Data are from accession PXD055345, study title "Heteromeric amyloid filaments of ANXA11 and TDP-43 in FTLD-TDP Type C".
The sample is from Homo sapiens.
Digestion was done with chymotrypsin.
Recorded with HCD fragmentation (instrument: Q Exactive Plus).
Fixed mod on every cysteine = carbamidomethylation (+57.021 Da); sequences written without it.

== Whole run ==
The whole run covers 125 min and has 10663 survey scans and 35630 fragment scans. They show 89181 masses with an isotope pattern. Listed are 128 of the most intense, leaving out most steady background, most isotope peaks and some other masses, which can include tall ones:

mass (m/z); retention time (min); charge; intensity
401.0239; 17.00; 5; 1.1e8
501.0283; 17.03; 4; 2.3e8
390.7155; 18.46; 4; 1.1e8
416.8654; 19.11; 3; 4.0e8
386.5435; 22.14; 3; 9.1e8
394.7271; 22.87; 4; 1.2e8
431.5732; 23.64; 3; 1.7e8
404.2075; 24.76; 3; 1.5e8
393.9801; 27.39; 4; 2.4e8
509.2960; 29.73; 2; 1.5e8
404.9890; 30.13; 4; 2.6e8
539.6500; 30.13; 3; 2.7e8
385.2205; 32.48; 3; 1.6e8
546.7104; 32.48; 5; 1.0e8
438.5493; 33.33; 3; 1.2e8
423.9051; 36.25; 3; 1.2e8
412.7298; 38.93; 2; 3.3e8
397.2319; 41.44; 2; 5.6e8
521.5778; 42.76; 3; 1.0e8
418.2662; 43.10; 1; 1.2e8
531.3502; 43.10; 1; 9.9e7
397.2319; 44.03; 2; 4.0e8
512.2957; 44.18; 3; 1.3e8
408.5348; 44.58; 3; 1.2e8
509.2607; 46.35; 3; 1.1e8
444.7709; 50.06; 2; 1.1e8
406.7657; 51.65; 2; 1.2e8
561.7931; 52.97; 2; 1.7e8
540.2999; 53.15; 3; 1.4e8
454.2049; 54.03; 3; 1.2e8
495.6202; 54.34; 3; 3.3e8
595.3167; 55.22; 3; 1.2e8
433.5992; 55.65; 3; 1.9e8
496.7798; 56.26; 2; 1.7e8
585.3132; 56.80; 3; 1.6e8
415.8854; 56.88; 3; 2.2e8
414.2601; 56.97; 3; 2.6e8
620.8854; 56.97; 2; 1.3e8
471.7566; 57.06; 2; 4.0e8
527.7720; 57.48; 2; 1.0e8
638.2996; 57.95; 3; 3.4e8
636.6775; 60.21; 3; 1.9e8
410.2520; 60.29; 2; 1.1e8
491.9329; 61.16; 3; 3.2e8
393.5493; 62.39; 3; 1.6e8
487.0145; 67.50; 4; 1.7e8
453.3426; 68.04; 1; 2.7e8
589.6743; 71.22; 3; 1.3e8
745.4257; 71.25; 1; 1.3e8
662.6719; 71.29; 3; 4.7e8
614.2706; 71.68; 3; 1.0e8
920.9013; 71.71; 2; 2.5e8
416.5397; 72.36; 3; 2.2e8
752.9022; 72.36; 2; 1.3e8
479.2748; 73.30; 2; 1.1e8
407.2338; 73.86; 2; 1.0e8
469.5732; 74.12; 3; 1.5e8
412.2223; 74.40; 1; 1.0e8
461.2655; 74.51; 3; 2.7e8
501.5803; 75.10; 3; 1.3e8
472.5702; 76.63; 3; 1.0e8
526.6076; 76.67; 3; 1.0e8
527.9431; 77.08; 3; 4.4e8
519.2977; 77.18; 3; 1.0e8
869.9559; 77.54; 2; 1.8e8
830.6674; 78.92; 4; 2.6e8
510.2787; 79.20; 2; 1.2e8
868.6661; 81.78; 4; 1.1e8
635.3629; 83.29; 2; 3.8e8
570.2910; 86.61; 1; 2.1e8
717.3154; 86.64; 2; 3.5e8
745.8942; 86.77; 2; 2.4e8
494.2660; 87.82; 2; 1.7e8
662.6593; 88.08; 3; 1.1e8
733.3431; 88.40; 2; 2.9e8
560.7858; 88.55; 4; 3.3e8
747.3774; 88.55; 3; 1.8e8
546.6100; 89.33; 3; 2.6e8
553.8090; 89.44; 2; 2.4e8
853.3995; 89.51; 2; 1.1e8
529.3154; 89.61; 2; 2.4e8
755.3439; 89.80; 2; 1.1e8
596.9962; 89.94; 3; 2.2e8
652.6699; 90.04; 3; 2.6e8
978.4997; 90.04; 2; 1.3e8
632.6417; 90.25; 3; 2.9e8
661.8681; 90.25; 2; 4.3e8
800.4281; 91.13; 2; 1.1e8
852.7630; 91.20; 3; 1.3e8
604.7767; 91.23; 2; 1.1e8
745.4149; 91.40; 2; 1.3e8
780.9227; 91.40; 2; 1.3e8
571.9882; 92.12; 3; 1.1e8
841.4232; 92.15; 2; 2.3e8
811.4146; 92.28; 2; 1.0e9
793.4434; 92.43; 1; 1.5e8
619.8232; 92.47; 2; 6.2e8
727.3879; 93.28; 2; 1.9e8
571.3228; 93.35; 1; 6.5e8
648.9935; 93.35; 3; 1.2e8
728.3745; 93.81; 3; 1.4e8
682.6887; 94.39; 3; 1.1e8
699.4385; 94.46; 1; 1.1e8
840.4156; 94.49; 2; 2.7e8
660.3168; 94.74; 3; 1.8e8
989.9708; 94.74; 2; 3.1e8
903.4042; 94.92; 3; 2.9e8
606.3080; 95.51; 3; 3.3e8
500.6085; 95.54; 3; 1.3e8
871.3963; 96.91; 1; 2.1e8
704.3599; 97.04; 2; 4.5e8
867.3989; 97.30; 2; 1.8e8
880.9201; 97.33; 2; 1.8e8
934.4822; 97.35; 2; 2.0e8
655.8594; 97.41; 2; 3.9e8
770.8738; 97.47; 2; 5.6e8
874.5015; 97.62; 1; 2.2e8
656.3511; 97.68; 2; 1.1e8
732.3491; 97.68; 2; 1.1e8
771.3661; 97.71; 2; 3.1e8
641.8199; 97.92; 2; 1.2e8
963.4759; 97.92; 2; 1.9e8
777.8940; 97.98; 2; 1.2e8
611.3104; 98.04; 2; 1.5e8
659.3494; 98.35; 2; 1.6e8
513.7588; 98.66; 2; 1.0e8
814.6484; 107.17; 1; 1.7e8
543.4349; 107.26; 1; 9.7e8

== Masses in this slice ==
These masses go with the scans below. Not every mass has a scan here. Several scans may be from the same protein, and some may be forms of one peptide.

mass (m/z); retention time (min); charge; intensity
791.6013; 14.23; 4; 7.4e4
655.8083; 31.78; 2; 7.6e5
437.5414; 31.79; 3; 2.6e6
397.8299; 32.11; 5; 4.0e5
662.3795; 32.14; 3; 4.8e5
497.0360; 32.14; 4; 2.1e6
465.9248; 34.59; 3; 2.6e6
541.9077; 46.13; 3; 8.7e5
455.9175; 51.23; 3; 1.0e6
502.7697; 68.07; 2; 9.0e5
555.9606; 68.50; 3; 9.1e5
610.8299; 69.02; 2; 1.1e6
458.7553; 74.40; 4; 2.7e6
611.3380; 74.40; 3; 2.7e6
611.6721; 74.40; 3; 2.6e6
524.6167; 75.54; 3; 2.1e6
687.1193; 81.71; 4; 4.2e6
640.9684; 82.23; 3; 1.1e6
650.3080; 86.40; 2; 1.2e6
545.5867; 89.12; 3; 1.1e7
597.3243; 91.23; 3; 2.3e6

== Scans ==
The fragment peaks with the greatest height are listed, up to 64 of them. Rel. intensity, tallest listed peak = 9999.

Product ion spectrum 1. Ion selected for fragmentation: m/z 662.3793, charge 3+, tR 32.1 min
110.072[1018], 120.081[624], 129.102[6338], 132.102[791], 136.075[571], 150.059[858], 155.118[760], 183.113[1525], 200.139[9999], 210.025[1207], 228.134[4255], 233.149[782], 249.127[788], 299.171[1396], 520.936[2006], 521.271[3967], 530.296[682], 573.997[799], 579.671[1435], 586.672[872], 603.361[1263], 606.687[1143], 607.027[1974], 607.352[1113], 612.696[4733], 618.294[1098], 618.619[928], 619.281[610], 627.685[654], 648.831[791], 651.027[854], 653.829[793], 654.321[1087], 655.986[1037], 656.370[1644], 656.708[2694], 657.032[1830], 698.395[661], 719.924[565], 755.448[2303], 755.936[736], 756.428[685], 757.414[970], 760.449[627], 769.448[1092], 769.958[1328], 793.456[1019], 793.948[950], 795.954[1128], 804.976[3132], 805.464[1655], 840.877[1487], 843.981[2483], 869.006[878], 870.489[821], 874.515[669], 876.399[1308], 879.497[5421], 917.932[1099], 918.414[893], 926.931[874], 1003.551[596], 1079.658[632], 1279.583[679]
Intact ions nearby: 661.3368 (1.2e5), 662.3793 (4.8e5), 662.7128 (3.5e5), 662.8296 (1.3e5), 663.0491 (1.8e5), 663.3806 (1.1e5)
Annotated peaks: 150.059 = y1; 249.127 = y2; 874.515 = y8; 1003.551 = y9; 793.456 = y14++; 843.981 = y15++; 879.497 = y16++; 586.672 = y16+++; 228.134 = b2; 299.171 = b3; 656.370 = b6; 757.414 = b7; 698.395 = b13++; 869.006 = b16++; 870.489 = y16-H2O++; 795.954 = b15-H2O++; 200.139 = a2; 656.708 = precursor-NH3+++
Proposed peptide: NLATKQTPKEGVKVNKVM
Confidence in the match: confident, 99%
Other contenders: none in contention
Source protein: Succinate--CoA ligase [GDP-forming] subunit beta, mitochondrial (SUCLG2, Q96I99)

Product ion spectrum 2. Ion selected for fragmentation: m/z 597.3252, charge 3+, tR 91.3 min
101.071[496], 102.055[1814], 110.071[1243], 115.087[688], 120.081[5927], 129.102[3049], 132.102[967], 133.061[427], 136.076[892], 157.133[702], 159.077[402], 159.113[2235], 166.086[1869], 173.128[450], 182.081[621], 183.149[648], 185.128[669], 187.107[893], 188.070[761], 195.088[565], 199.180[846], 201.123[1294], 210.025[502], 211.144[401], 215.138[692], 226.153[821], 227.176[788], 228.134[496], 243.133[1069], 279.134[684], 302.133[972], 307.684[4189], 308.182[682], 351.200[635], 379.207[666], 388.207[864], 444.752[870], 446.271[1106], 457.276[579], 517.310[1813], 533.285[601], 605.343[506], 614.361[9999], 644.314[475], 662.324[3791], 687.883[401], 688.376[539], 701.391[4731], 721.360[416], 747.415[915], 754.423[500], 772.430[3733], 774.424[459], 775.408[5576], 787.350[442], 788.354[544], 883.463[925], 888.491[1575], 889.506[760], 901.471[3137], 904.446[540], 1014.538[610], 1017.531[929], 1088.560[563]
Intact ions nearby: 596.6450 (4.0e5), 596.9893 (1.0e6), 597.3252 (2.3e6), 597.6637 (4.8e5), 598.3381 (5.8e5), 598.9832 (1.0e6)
Annotated peaks: 132.102 = y1; 446.271 = y4; 517.310 = y5; 614.361 = y6; 307.684 = y6++; 701.391 = y7; 351.200 = y7++; 772.430 = y8; 901.471 = y9; 195.088 = b2; 533.285 = b6; 662.324 = b7; 775.408 = b8; 388.207 = b8++; 888.491 = b9; 444.752 = b9++; 1017.531 = b10; 201.123 = y2-H2O; 754.423 = y8-H2O; 883.463 = y9-H2O; 644.314 = b7-H2O; 379.207 = b8-H2O++; 747.415 = a8; 159.077 = internal AS; 199.180 = internal LL-CO; 215.138 = internal EL-CO; 227.176 = internal LL; 243.133 = internal EL; 102.055 = imm. E; 110.071 = imm. H
Proposed peptide: GHLGPAELLEASPAARSL as its M+1 isotope
Confidence in the match: confident, 99%
Other contenders: none in contention
Source protein: Ribosomal oxygenase 1 (RIOX1, Q9H6W3)

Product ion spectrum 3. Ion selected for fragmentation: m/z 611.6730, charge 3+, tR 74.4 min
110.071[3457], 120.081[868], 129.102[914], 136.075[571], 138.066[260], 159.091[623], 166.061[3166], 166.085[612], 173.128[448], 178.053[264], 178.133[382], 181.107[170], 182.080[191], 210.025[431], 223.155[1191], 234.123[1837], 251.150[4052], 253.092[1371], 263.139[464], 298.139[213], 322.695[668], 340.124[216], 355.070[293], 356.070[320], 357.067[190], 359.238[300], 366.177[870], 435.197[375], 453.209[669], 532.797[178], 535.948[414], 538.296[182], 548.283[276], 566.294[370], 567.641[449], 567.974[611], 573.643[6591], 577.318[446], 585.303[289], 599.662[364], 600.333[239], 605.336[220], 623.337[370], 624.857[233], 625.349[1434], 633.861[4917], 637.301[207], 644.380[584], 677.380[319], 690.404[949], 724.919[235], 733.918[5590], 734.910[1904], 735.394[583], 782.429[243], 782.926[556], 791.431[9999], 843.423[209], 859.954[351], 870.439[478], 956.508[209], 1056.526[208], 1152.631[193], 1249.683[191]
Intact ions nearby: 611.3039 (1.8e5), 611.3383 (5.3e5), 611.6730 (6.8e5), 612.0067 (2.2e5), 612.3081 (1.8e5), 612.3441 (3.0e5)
Annotated peaks: 359.238 = y3; 644.380 = y5; 322.695 = y5++; 633.861 = y11++; 690.404 = y12++; 733.918 = y13++; 791.431 = y14++; 859.954 = y15++; 573.643 = y15+++; 251.150 = b2; 366.177 = b3; 453.209 = b4; 566.294 = b5; 843.423 = y7-NH3; 956.508 = y8-NH3; 1152.631 = y10-NH3; 1249.683 = y11-NH3; 624.857 = y11-H2O++; 625.349 = y11-NH3++; 724.919 = y13-H2O++; 782.429 = y14-H2O++; 782.926 = y14-NH3++; 435.197 = b4-H2O; 548.283 = b5-H2O; 223.155 = a2; 538.296 = a5; 605.336 = precursor-H2O+++; 253.092 = internal HD; 340.124 = internal HDS; 623.337 = internal PPVLTD; 110.071 = imm. H
Proposed peptide: IHDSLPPVLTDRERAL as its M+1 isotope
Confidence in the match: fairly confident, 90%
Other contenders: none in contention
Source protein: Ribosomal oxygenase 1 (RIOX1, Q9H6W3)

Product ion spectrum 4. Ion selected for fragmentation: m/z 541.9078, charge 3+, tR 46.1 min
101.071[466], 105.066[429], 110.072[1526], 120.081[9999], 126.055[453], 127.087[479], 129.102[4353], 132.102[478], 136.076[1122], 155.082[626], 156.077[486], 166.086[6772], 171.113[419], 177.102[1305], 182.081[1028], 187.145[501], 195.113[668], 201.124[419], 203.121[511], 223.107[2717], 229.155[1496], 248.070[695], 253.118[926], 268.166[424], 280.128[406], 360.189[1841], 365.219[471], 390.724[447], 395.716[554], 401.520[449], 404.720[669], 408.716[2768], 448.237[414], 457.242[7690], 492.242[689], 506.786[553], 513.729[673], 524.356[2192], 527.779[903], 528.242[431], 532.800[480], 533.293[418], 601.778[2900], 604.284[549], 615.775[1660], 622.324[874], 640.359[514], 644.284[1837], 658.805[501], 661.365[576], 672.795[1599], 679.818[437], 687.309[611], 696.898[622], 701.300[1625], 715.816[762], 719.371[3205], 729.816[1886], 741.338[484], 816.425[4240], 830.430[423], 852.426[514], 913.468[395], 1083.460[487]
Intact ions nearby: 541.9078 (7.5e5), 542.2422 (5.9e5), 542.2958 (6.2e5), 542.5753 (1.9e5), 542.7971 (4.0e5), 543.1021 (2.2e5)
Annotated peaks: 166.086 = y1; 223.107 = y2; 280.128 = y3; 248.070 = b2; 604.284 = b5; 741.338 = b6; 513.729 = b11++; 615.775 = b13++; 644.284 = b14++; 672.795 = b15++; 701.300 = b16++; 729.816 = b17++; 679.818 = y16-H2O++; 110.072 = imm. H; 120.081 = imm. F
Proposed peptide: SCLSRHGGGGGGFGGGGF
Confidence in the match: confident, 99%
Other contenders: none in contention
Source protein: Keratin, type II cytoskeletal 2 epidermal (KRT2, P35908) (or a close relative), a common contaminant
Likely co-fragmented peptide: LGPPPPSGKFS (2+), giving 171.113 = b2; 253.118 = y2; 268.166 = b3; 365.219 = b4; 719.371 = y7; 816.425 = y8

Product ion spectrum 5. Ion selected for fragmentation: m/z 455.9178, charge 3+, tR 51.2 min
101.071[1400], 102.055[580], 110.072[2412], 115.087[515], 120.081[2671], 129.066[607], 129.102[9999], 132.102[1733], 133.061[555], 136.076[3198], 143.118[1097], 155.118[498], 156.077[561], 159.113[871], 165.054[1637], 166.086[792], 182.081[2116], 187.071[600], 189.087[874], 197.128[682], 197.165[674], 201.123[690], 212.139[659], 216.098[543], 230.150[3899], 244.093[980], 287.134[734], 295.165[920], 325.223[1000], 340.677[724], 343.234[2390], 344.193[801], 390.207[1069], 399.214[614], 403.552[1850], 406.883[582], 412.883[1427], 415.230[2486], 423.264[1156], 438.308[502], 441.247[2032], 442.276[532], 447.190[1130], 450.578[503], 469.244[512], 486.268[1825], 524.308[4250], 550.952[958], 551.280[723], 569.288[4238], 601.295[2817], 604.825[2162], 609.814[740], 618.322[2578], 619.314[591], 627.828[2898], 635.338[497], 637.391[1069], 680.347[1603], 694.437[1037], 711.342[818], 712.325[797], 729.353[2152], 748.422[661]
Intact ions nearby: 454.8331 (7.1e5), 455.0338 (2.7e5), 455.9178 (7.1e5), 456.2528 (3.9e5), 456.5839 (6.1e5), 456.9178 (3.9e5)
Annotated peaks: 182.081 = y1; 295.165 = y2; 423.264 = y3; 524.308 = y4; 637.391 = y5; 344.193 = b3; 415.230 = b4; 486.268 = b5; 601.295 = b6; 729.353 = b7; 748.422 = y6-NH3; 469.244 = b5-NH3; 711.342 = b7-H2O; 712.325 = b7-NH3; 287.134 = internal SQA; 325.223 = internal ITK-H2O; 343.234 = internal ITK; 101.071 = imm. Q; 136.076 = imm. Y
Proposed peptide: KSQAADQITKLY
Confidence in the match: confident, 99%
Other contenders: none in contention
Source protein: Succinate--CoA ligase [GDP-forming] subunit beta, mitochondrial (SUCLG2, Q96I99)

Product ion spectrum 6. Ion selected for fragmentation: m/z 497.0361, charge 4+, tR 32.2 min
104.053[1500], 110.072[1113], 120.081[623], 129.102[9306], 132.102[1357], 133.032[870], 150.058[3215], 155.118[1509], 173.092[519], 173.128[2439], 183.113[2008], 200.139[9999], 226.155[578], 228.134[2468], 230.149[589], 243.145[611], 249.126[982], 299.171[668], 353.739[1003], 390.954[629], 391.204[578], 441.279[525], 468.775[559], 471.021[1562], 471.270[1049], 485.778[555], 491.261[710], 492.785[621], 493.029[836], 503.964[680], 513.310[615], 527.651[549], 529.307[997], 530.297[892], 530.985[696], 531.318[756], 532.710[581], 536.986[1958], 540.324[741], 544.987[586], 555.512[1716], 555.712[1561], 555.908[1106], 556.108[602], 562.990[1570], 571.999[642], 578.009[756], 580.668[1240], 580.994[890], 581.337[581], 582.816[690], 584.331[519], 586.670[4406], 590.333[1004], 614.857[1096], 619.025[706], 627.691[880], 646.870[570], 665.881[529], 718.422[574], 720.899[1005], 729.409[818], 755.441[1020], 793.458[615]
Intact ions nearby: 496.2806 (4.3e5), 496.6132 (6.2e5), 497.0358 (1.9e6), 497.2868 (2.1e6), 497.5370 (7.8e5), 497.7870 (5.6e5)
The same neutral mass as scan 1, in a different charge state and at about the same time. The peaks in common include scan 1's b2, b3, y1, y2, y14++ and y16+++.
Annotated peaks: 150.058 = y1; 249.126 = y2; 491.261 = y4; 590.333 = y5; 718.422 = y6; 614.857 = y11++; 729.409 = y13++; 793.458 = y14++; 529.307 = y14+++; 562.990 = y15+++; 586.670 = y16+++; 228.134 = b2; 299.171 = b3; 720.899 = y13-NH3++; 200.139 = a2; 441.279 = internal VKVN; 104.053 = imm. M
Proposed peptide: NLATKQTPKEGVKVNKVM
Confidence in the match: confident, 99%
Other contenders: none in contention
Source protein: Succinate--CoA ligase [GDP-forming] subunit beta, mitochondrial (SUCLG2, Q96I99)

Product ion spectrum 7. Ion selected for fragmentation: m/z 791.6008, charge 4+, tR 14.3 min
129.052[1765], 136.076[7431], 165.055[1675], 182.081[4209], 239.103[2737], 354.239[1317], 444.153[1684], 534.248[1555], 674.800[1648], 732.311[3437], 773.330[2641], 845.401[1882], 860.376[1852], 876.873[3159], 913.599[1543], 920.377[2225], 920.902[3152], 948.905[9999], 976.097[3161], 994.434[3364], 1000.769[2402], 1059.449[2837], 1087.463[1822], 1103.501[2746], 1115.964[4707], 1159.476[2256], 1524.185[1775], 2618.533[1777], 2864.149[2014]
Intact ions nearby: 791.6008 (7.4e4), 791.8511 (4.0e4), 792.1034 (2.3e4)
Annotated peaks: 182.081 = y1; 239.103 = y2; 876.873 = y21++; 948.905 = y23++; 1087.463 = y26++; 1115.964 = y27++; 1159.476 = y28++; 773.330 = y28+++; 732.311 = b10; 845.401 = b11; 1103.501 = b15; 994.434 = b38+++; 1059.449 = b27-NH3++; 136.076 = imm. Y
Proposed peptide: GSGGGSKGGSISGGGYGSGGGKHSSGGGSRGGSSSGGGY as its M+1 isotope
Confidence in the match: tentative, 60%
Other contenders: none of these, tentative, 40%
Source protein: Keratin, type II cytoskeletal 2 epidermal (KRT2, P35908) (or a close relative), a common contaminant, if the peptide is right

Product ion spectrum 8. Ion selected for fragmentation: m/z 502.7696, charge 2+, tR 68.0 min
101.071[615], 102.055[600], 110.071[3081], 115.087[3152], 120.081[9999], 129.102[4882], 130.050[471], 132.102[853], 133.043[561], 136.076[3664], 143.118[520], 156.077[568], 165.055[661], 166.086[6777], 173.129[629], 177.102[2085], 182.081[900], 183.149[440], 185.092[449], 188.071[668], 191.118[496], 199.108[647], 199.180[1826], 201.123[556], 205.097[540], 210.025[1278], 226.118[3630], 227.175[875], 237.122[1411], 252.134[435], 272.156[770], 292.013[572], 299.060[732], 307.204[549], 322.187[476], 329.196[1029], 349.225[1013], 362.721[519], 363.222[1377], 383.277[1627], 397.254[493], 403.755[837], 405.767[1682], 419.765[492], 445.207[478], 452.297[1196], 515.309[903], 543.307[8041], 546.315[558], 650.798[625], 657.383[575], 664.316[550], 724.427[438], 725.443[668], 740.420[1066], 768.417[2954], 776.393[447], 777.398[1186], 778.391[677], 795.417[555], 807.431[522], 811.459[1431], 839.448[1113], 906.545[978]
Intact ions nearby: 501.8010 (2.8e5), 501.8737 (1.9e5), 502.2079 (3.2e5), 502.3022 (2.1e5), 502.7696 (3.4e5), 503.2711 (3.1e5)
Annotated peaks: 166.086 = y1; 237.122 = y2; 383.277 = b3; 543.307 = b4; 272.156 = b4++; 768.417 = b6; 839.448 = b7; 445.207 = y4-NH3; 515.309 = a4; 740.420 = a6; 811.459 = a7; 101.071 = imm. Q; 120.081 = imm. F; 133.043 = imm. C(cam)
Proposed peptide: RLLCPQAF
Confidence in the match: confident, 99%
Other contenders: none in contention
Source protein: Ribosomal oxygenase 1 (RIOX1, Q9H6W3)

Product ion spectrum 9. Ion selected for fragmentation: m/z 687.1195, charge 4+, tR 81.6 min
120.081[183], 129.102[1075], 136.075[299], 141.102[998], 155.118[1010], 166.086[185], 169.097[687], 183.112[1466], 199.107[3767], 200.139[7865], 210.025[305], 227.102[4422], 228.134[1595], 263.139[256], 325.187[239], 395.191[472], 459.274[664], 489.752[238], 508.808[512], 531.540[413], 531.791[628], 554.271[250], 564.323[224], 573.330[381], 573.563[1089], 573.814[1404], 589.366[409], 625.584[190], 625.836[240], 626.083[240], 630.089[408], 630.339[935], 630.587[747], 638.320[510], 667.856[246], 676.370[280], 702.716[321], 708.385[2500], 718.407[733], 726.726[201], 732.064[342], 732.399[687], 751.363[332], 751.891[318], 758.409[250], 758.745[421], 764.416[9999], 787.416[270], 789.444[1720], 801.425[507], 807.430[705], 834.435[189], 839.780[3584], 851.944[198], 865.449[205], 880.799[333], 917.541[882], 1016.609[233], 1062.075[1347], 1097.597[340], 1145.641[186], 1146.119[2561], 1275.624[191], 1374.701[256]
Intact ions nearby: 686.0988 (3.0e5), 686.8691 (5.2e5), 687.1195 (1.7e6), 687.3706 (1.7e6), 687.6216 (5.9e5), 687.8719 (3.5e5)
Annotated peaks: nothing assigned
Proposed peptide: unidentified

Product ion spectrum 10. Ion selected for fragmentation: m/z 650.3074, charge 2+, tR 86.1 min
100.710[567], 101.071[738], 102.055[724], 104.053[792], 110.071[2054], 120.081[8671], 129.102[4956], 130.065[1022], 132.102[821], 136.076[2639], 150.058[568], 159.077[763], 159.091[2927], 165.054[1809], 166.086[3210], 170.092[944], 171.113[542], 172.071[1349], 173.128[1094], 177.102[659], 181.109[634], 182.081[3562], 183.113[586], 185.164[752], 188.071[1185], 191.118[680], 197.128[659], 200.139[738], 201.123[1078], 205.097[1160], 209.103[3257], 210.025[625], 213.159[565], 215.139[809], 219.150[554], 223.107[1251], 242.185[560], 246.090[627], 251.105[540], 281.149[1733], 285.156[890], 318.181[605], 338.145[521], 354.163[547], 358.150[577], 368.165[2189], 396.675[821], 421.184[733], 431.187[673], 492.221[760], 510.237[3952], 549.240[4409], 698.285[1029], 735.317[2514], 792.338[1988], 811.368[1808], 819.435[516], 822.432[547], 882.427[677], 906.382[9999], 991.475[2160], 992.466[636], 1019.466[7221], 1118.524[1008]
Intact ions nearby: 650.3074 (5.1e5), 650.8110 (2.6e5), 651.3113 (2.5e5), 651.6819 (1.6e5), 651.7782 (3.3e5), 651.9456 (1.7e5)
Annotated peaks: 182.081 = y1; 281.149 = y2; 209.103 = b2; 421.184 = b4; 492.221 = b5; 549.240 = b6; 735.317 = b7; 368.165 = b7++; 792.338 = b8; 396.675 = b8++; 906.382 = b9; 1019.466 = b10; 510.237 = b10++; 1118.524 = b11; 181.109 = a2; 991.475 = a10; 172.071 = internal GN; 185.164 = internal LV-CO; 213.159 = internal LV; 285.156 = internal GNL; 358.150 = internal WGN; 110.071 = imm. H; 136.076 = imm. Y; 159.091 = imm. W
Proposed peptide: HAPDAGWGNLVY
Confidence in the match: confident, 99%
Other contenders: none in contention
Source protein: TAR DNA-binding protein 43 (TARDBP, Q13148)

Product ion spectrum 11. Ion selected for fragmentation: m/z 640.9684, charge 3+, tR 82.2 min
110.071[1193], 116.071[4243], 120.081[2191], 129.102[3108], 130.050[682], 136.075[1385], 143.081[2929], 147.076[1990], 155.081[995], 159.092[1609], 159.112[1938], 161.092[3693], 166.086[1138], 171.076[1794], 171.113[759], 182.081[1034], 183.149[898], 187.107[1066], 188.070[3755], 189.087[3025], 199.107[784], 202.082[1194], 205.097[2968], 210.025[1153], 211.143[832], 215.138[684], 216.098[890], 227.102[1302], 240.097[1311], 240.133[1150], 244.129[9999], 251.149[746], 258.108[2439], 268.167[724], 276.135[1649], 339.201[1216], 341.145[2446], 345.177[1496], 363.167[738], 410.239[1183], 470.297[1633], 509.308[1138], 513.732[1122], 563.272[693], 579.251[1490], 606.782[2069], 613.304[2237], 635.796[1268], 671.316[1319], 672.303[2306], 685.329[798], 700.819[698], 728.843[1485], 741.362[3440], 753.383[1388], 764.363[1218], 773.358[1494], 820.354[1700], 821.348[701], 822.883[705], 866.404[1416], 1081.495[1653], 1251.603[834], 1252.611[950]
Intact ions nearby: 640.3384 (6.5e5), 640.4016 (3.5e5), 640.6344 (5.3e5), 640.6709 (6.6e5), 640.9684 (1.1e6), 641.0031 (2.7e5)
Annotated peaks: 205.097 = y1; 276.135 = y2; 773.358 = y13++; 866.404 = y15++; 189.087 = b2; 563.272 = b6; 700.819 = b13++; 822.883 = b15++; 613.304 = y10-NH3++; 764.363 = y13-H2O++; 171.076 = b2-H2O; 258.108 = b3-H2O; 161.092 = a2; 110.071 = imm. H; 159.092 = imm. W
Proposed peptide: STSVTSDNLSRHDMLAW as its M+1 isotope
Confidence in the match: fairly confident, 90%
Other contenders: none in contention
Source protein: Microtubule-associated protein RP/EB family member 1 (MAPRE1, Q15691)

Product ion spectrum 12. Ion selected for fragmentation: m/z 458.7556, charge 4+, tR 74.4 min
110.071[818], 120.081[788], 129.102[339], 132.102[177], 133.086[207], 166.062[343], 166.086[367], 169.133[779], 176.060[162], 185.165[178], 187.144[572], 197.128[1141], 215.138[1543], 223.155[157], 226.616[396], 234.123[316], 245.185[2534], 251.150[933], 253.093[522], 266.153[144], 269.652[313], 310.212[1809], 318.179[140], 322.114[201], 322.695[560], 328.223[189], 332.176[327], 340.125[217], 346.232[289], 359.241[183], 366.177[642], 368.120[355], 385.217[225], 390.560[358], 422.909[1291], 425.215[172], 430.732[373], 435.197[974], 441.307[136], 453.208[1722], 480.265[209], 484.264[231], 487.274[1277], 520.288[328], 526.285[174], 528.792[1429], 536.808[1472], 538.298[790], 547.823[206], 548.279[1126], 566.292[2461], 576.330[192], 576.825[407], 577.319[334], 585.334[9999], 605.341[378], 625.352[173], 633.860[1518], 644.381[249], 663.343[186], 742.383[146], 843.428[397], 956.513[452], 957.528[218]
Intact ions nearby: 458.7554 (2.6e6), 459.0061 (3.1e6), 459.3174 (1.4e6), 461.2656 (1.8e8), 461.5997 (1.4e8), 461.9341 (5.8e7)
Annotated peaks: 132.102 = y1; 359.241 = y3; 644.381 = y5; 322.695 = y5++; 430.732 = y7++; 487.274 = y8++; 536.808 = y9++; 585.334 = y10++; 390.560 = y10+++; 633.860 = y11++; 422.909 = y11+++; 251.150 = b2; 366.177 = b3; 453.208 = b4; 566.292 = b5; 663.343 = b6; 332.176 = b6++; 843.428 = y7-NH3; 956.513 = y8-NH3; 576.330 = y10-H2O++; 576.825 = y10-NH3++; 625.352 = y11-NH3++; 435.197 = b4-H2O; 548.279 = b5-H2O; 742.383 = b7-H2O; 223.155 = a2; 425.215 = a4; 538.298 = a5; 169.133 = internal PV-CO; 187.144 = internal LT-CO; 197.128 = internal PV; 215.138 = internal LT; 253.093 = internal HD; 310.212 = internal PVL; 322.114 = internal HDS-H2O; 340.125 = internal HDS; 526.285 = internal PVLTD; 110.071 = imm. H
Proposed peptide: IHDSLPPVLTDRERAL
Confidence in the match: confident, 99%
Other contenders: none in contention
Source protein: Ribosomal oxygenase 1 (RIOX1, Q9H6W3)

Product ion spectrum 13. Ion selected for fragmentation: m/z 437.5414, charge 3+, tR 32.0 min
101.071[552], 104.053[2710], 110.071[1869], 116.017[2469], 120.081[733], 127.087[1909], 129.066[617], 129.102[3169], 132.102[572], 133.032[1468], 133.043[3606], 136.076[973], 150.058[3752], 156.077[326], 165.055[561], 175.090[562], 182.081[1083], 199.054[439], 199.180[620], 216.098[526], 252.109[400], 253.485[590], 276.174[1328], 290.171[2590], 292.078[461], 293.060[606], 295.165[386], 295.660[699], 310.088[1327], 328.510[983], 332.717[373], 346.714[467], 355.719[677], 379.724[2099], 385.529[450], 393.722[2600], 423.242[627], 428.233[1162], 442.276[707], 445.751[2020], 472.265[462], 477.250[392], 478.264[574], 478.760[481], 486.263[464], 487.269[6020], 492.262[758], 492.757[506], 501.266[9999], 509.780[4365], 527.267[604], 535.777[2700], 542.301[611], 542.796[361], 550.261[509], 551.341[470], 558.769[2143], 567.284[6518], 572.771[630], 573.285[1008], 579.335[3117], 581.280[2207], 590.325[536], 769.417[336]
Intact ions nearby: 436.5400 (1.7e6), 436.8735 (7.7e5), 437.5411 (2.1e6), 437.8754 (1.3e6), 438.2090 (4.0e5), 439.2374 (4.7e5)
Annotated peaks: 150.058 = y1; 310.088 = y2; 295.660 = b4++; 393.722 = b6++; 501.266 = b8++; 581.280 = b9++; 292.078 = y2-H2O; 573.285 = b4-NH3; 428.233 = b7-H2O++; 492.262 = b8-H2O++; 492.757 = b8-NH3++; 572.771 = b9-NH3++; 101.071 = imm. Q; 104.053 = imm. M; 133.043 = imm. C(cam); 136.076 = imm. Y
Proposed peptide: RYRNPVSQCM
Confidence in the match: fairly confident, 90%
Other contenders: none in contention
Source protein: TAR DNA-binding protein 43 (TARDBP, Q13148)

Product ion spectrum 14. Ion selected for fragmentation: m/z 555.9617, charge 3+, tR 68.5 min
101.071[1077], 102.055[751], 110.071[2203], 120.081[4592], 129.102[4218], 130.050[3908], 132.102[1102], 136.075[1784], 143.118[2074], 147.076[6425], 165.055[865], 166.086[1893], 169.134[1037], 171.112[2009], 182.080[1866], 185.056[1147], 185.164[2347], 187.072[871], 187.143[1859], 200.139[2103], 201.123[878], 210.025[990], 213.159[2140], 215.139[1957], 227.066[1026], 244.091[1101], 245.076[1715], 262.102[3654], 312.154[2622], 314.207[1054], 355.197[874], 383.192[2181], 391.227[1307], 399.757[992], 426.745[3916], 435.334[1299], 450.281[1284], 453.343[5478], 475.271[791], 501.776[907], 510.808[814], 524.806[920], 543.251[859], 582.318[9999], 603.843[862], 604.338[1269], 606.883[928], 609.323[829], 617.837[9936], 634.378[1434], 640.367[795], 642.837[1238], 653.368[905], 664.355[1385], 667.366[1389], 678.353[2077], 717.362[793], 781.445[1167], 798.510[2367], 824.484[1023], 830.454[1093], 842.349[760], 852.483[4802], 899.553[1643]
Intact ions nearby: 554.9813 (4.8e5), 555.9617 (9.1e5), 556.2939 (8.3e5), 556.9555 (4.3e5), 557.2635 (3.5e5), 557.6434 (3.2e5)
Annotated peaks: 147.076 = y1; 262.102 = y2; 171.112 = b2; 634.378 = b6; 781.445 = b7; 391.227 = b7++; 852.483 = b8; 426.745 = b8++; 475.271 = b9++; 524.806 = b10++; 582.318 = b11++; 617.837 = b12++; 667.366 = b13++; 130.050 = y1-NH3; 244.091 = y2-H2O; 245.076 = y2-NH3; 609.323 = b12-NH3++; 143.118 = a2; 824.484 = a8; 187.072 = internal DA; 312.154 = internal PVD; 383.192 = internal APVD; 101.071 = imm. Q; 110.071 = imm. H; 120.081 = imm. F
Proposed peptide: VARLGHFAPVDAVADQ
Confidence in the match: confident, 99%
Other contenders: none in contention
Source protein: Ribosomal oxygenase 1 (RIOX1, Q9H6W3)

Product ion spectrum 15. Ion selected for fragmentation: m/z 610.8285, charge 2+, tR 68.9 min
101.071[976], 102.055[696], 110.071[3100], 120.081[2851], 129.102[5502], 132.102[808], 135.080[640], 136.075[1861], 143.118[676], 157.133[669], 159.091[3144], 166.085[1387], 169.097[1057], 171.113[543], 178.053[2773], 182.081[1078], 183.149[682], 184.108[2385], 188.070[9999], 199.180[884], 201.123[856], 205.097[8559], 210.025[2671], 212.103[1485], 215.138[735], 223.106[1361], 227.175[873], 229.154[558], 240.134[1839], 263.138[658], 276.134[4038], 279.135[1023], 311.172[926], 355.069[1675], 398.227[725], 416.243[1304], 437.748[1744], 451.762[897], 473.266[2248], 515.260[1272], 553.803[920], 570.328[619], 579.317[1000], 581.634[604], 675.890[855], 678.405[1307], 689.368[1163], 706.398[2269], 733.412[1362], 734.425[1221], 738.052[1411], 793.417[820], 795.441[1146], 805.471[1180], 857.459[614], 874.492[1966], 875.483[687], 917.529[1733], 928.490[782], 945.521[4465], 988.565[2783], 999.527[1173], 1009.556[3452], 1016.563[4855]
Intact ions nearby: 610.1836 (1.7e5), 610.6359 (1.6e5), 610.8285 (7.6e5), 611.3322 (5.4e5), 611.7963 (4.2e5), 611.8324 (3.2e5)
Annotated peaks: 205.097 = y1; 276.134 = y2; 515.260 = y5; 1009.556 = y10; 553.803 = y11++; 212.103 = b2; 706.398 = b7; 874.492 = b9; 437.748 = b9++; 945.521 = b10; 473.266 = b10++; 1016.563 = b11; 689.368 = b7-NH3; 857.459 = b9-NH3; 928.490 = b10-NH3; 999.527 = b11-NH3; 184.108 = a2; 678.405 = a7; 917.529 = a10; 988.565 = a11; 169.097 = internal PA; 240.134 = internal PAA; 311.172 = internal PAAA; 159.091 = imm. W
Proposed peptide: NPPGRALPAAAW
Confidence in the match: confident, 99%
Other contenders: none in contention
Source protein: Ribosomal oxygenase 1 (RIOX1, Q9H6W3)

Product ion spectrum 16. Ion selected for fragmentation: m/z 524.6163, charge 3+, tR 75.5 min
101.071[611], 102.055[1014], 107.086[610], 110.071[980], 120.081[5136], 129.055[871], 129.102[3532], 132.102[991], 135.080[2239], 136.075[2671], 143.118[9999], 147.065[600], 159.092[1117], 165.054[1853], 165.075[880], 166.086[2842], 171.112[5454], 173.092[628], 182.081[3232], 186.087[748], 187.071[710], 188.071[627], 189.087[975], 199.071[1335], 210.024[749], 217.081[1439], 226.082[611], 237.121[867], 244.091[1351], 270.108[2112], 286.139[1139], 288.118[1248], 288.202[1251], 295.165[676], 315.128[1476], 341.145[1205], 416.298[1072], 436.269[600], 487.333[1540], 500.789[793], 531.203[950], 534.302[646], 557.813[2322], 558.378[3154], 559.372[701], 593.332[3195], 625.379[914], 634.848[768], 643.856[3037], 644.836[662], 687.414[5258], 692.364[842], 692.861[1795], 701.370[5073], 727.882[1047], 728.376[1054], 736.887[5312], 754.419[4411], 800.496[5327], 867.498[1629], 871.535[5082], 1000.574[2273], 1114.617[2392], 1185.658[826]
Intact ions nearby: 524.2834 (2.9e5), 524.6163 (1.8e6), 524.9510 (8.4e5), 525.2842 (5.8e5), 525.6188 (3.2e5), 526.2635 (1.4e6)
Annotated peaks: 132.102 = y1; 288.202 = y2; 416.298 = y3; 487.333 = y4; 687.414 = y6; 800.496 = y7; 871.535 = y8; 436.269 = y8++; 1000.574 = y9; 500.789 = y9++; 1114.617 = y10; 557.813 = y10++; 1185.658 = y11; 593.332 = y11++; 643.856 = y12++; 701.370 = y13++; 736.887 = y14++; 171.112 = b2; 286.139 = b3; 634.848 = y12-H2O++; 692.364 = y13-H2O++; 692.861 = y13-NH3++; 727.882 = y14-H2O++; 728.376 = y14-NH3++; 143.118 = a2; 173.092 = internal TA; 186.087 = internal AN; 187.071 = internal AD; 189.087 = internal DT-CO; 199.071 = internal DT-H2O; 217.081 = internal DT; 226.082 = internal NE-H2O; 244.091 = internal NE; 270.108 = internal ADT-H2O; 288.118 = internal ADT; 315.128 = internal ANE; 102.055 = imm. E
Proposed peptide: VADTANEALEAAKRL
Confidence in the match: confident, 99%
Other contenders: none in contention
Source protein: Succinate--CoA ligase [GDP-forming] subunit beta, mitochondrial (SUCLG2, Q96I99)

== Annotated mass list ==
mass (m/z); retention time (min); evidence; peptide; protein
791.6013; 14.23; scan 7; GSGGGSKGGSISGGGYGSGGGKHSSGGGSRGGSSSGGGY as its M+1 isotope (uncertain); KRT2 (or a close relative), a contaminant, if the peptide is right
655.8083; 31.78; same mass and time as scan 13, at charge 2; RYRNPVSQCM; TARDBP
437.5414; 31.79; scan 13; RYRNPVSQCM; TARDBP
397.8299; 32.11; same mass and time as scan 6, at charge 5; NLATKQTPKEGVKVNKVM; SUCLG2
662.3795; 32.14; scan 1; NLATKQTPKEGVKVNKVM; SUCLG2
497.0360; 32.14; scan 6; NLATKQTPKEGVKVNKVM; SUCLG2
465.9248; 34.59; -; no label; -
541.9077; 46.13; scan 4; SCLSRHGGGGGGFGGGGF; KRT2 (or a close relative), a contaminant
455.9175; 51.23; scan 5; KSQAADQITKLY; SUCLG2
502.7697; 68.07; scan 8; RLLCPQAF; RIOX1
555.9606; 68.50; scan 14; VARLGHFAPVDAVADQ; RIOX1
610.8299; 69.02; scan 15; NPPGRALPAAAW; RIOX1
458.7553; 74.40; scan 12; IHDSLPPVLTDRERAL; RIOX1
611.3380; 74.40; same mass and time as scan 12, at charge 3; IHDSLPPVLTDRERAL; RIOX1
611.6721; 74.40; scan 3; IHDSLPPVLTDRERAL as its M+1 isotope; RIOX1
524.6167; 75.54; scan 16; VADTANEALEAAKRL; SUCLG2
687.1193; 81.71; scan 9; no label; -
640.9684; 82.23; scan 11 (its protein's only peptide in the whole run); STSVTSDNLSRHDMLAW as its M+1 isotope; MAPRE1 (rests on one peptide)
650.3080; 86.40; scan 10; HAPDAGWGNLVY; TARDBP
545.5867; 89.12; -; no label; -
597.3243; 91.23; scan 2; GHLGPAELLEASPAARSL as its M+1 isotope; RIOX1

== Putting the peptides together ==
- Scans 1, 5, 6 and 16: 3 peptides of Succinate--CoA ligase [GDP-forming] subunit beta, mitochondrial (SUCLG2, Q96I99). These scans cover residues 61-75, 124-141 and 218-229 of its 432 residues.
- Scans 2, 3, 8, 12, 14 and 15: 5 peptides of Ribosomal oxygenase 1 (RIOX1, Q9H6W3). These scans cover residues 98-115, 276-287, 297-304, 485-500 and 506-521 of its 641 residues.
- Scans 10 and 13: 2 peptides of TAR DNA-binding protein 43 (TARDBP, Q13148). These scans cover residues 42-51 and 62-73 of its 414 residues.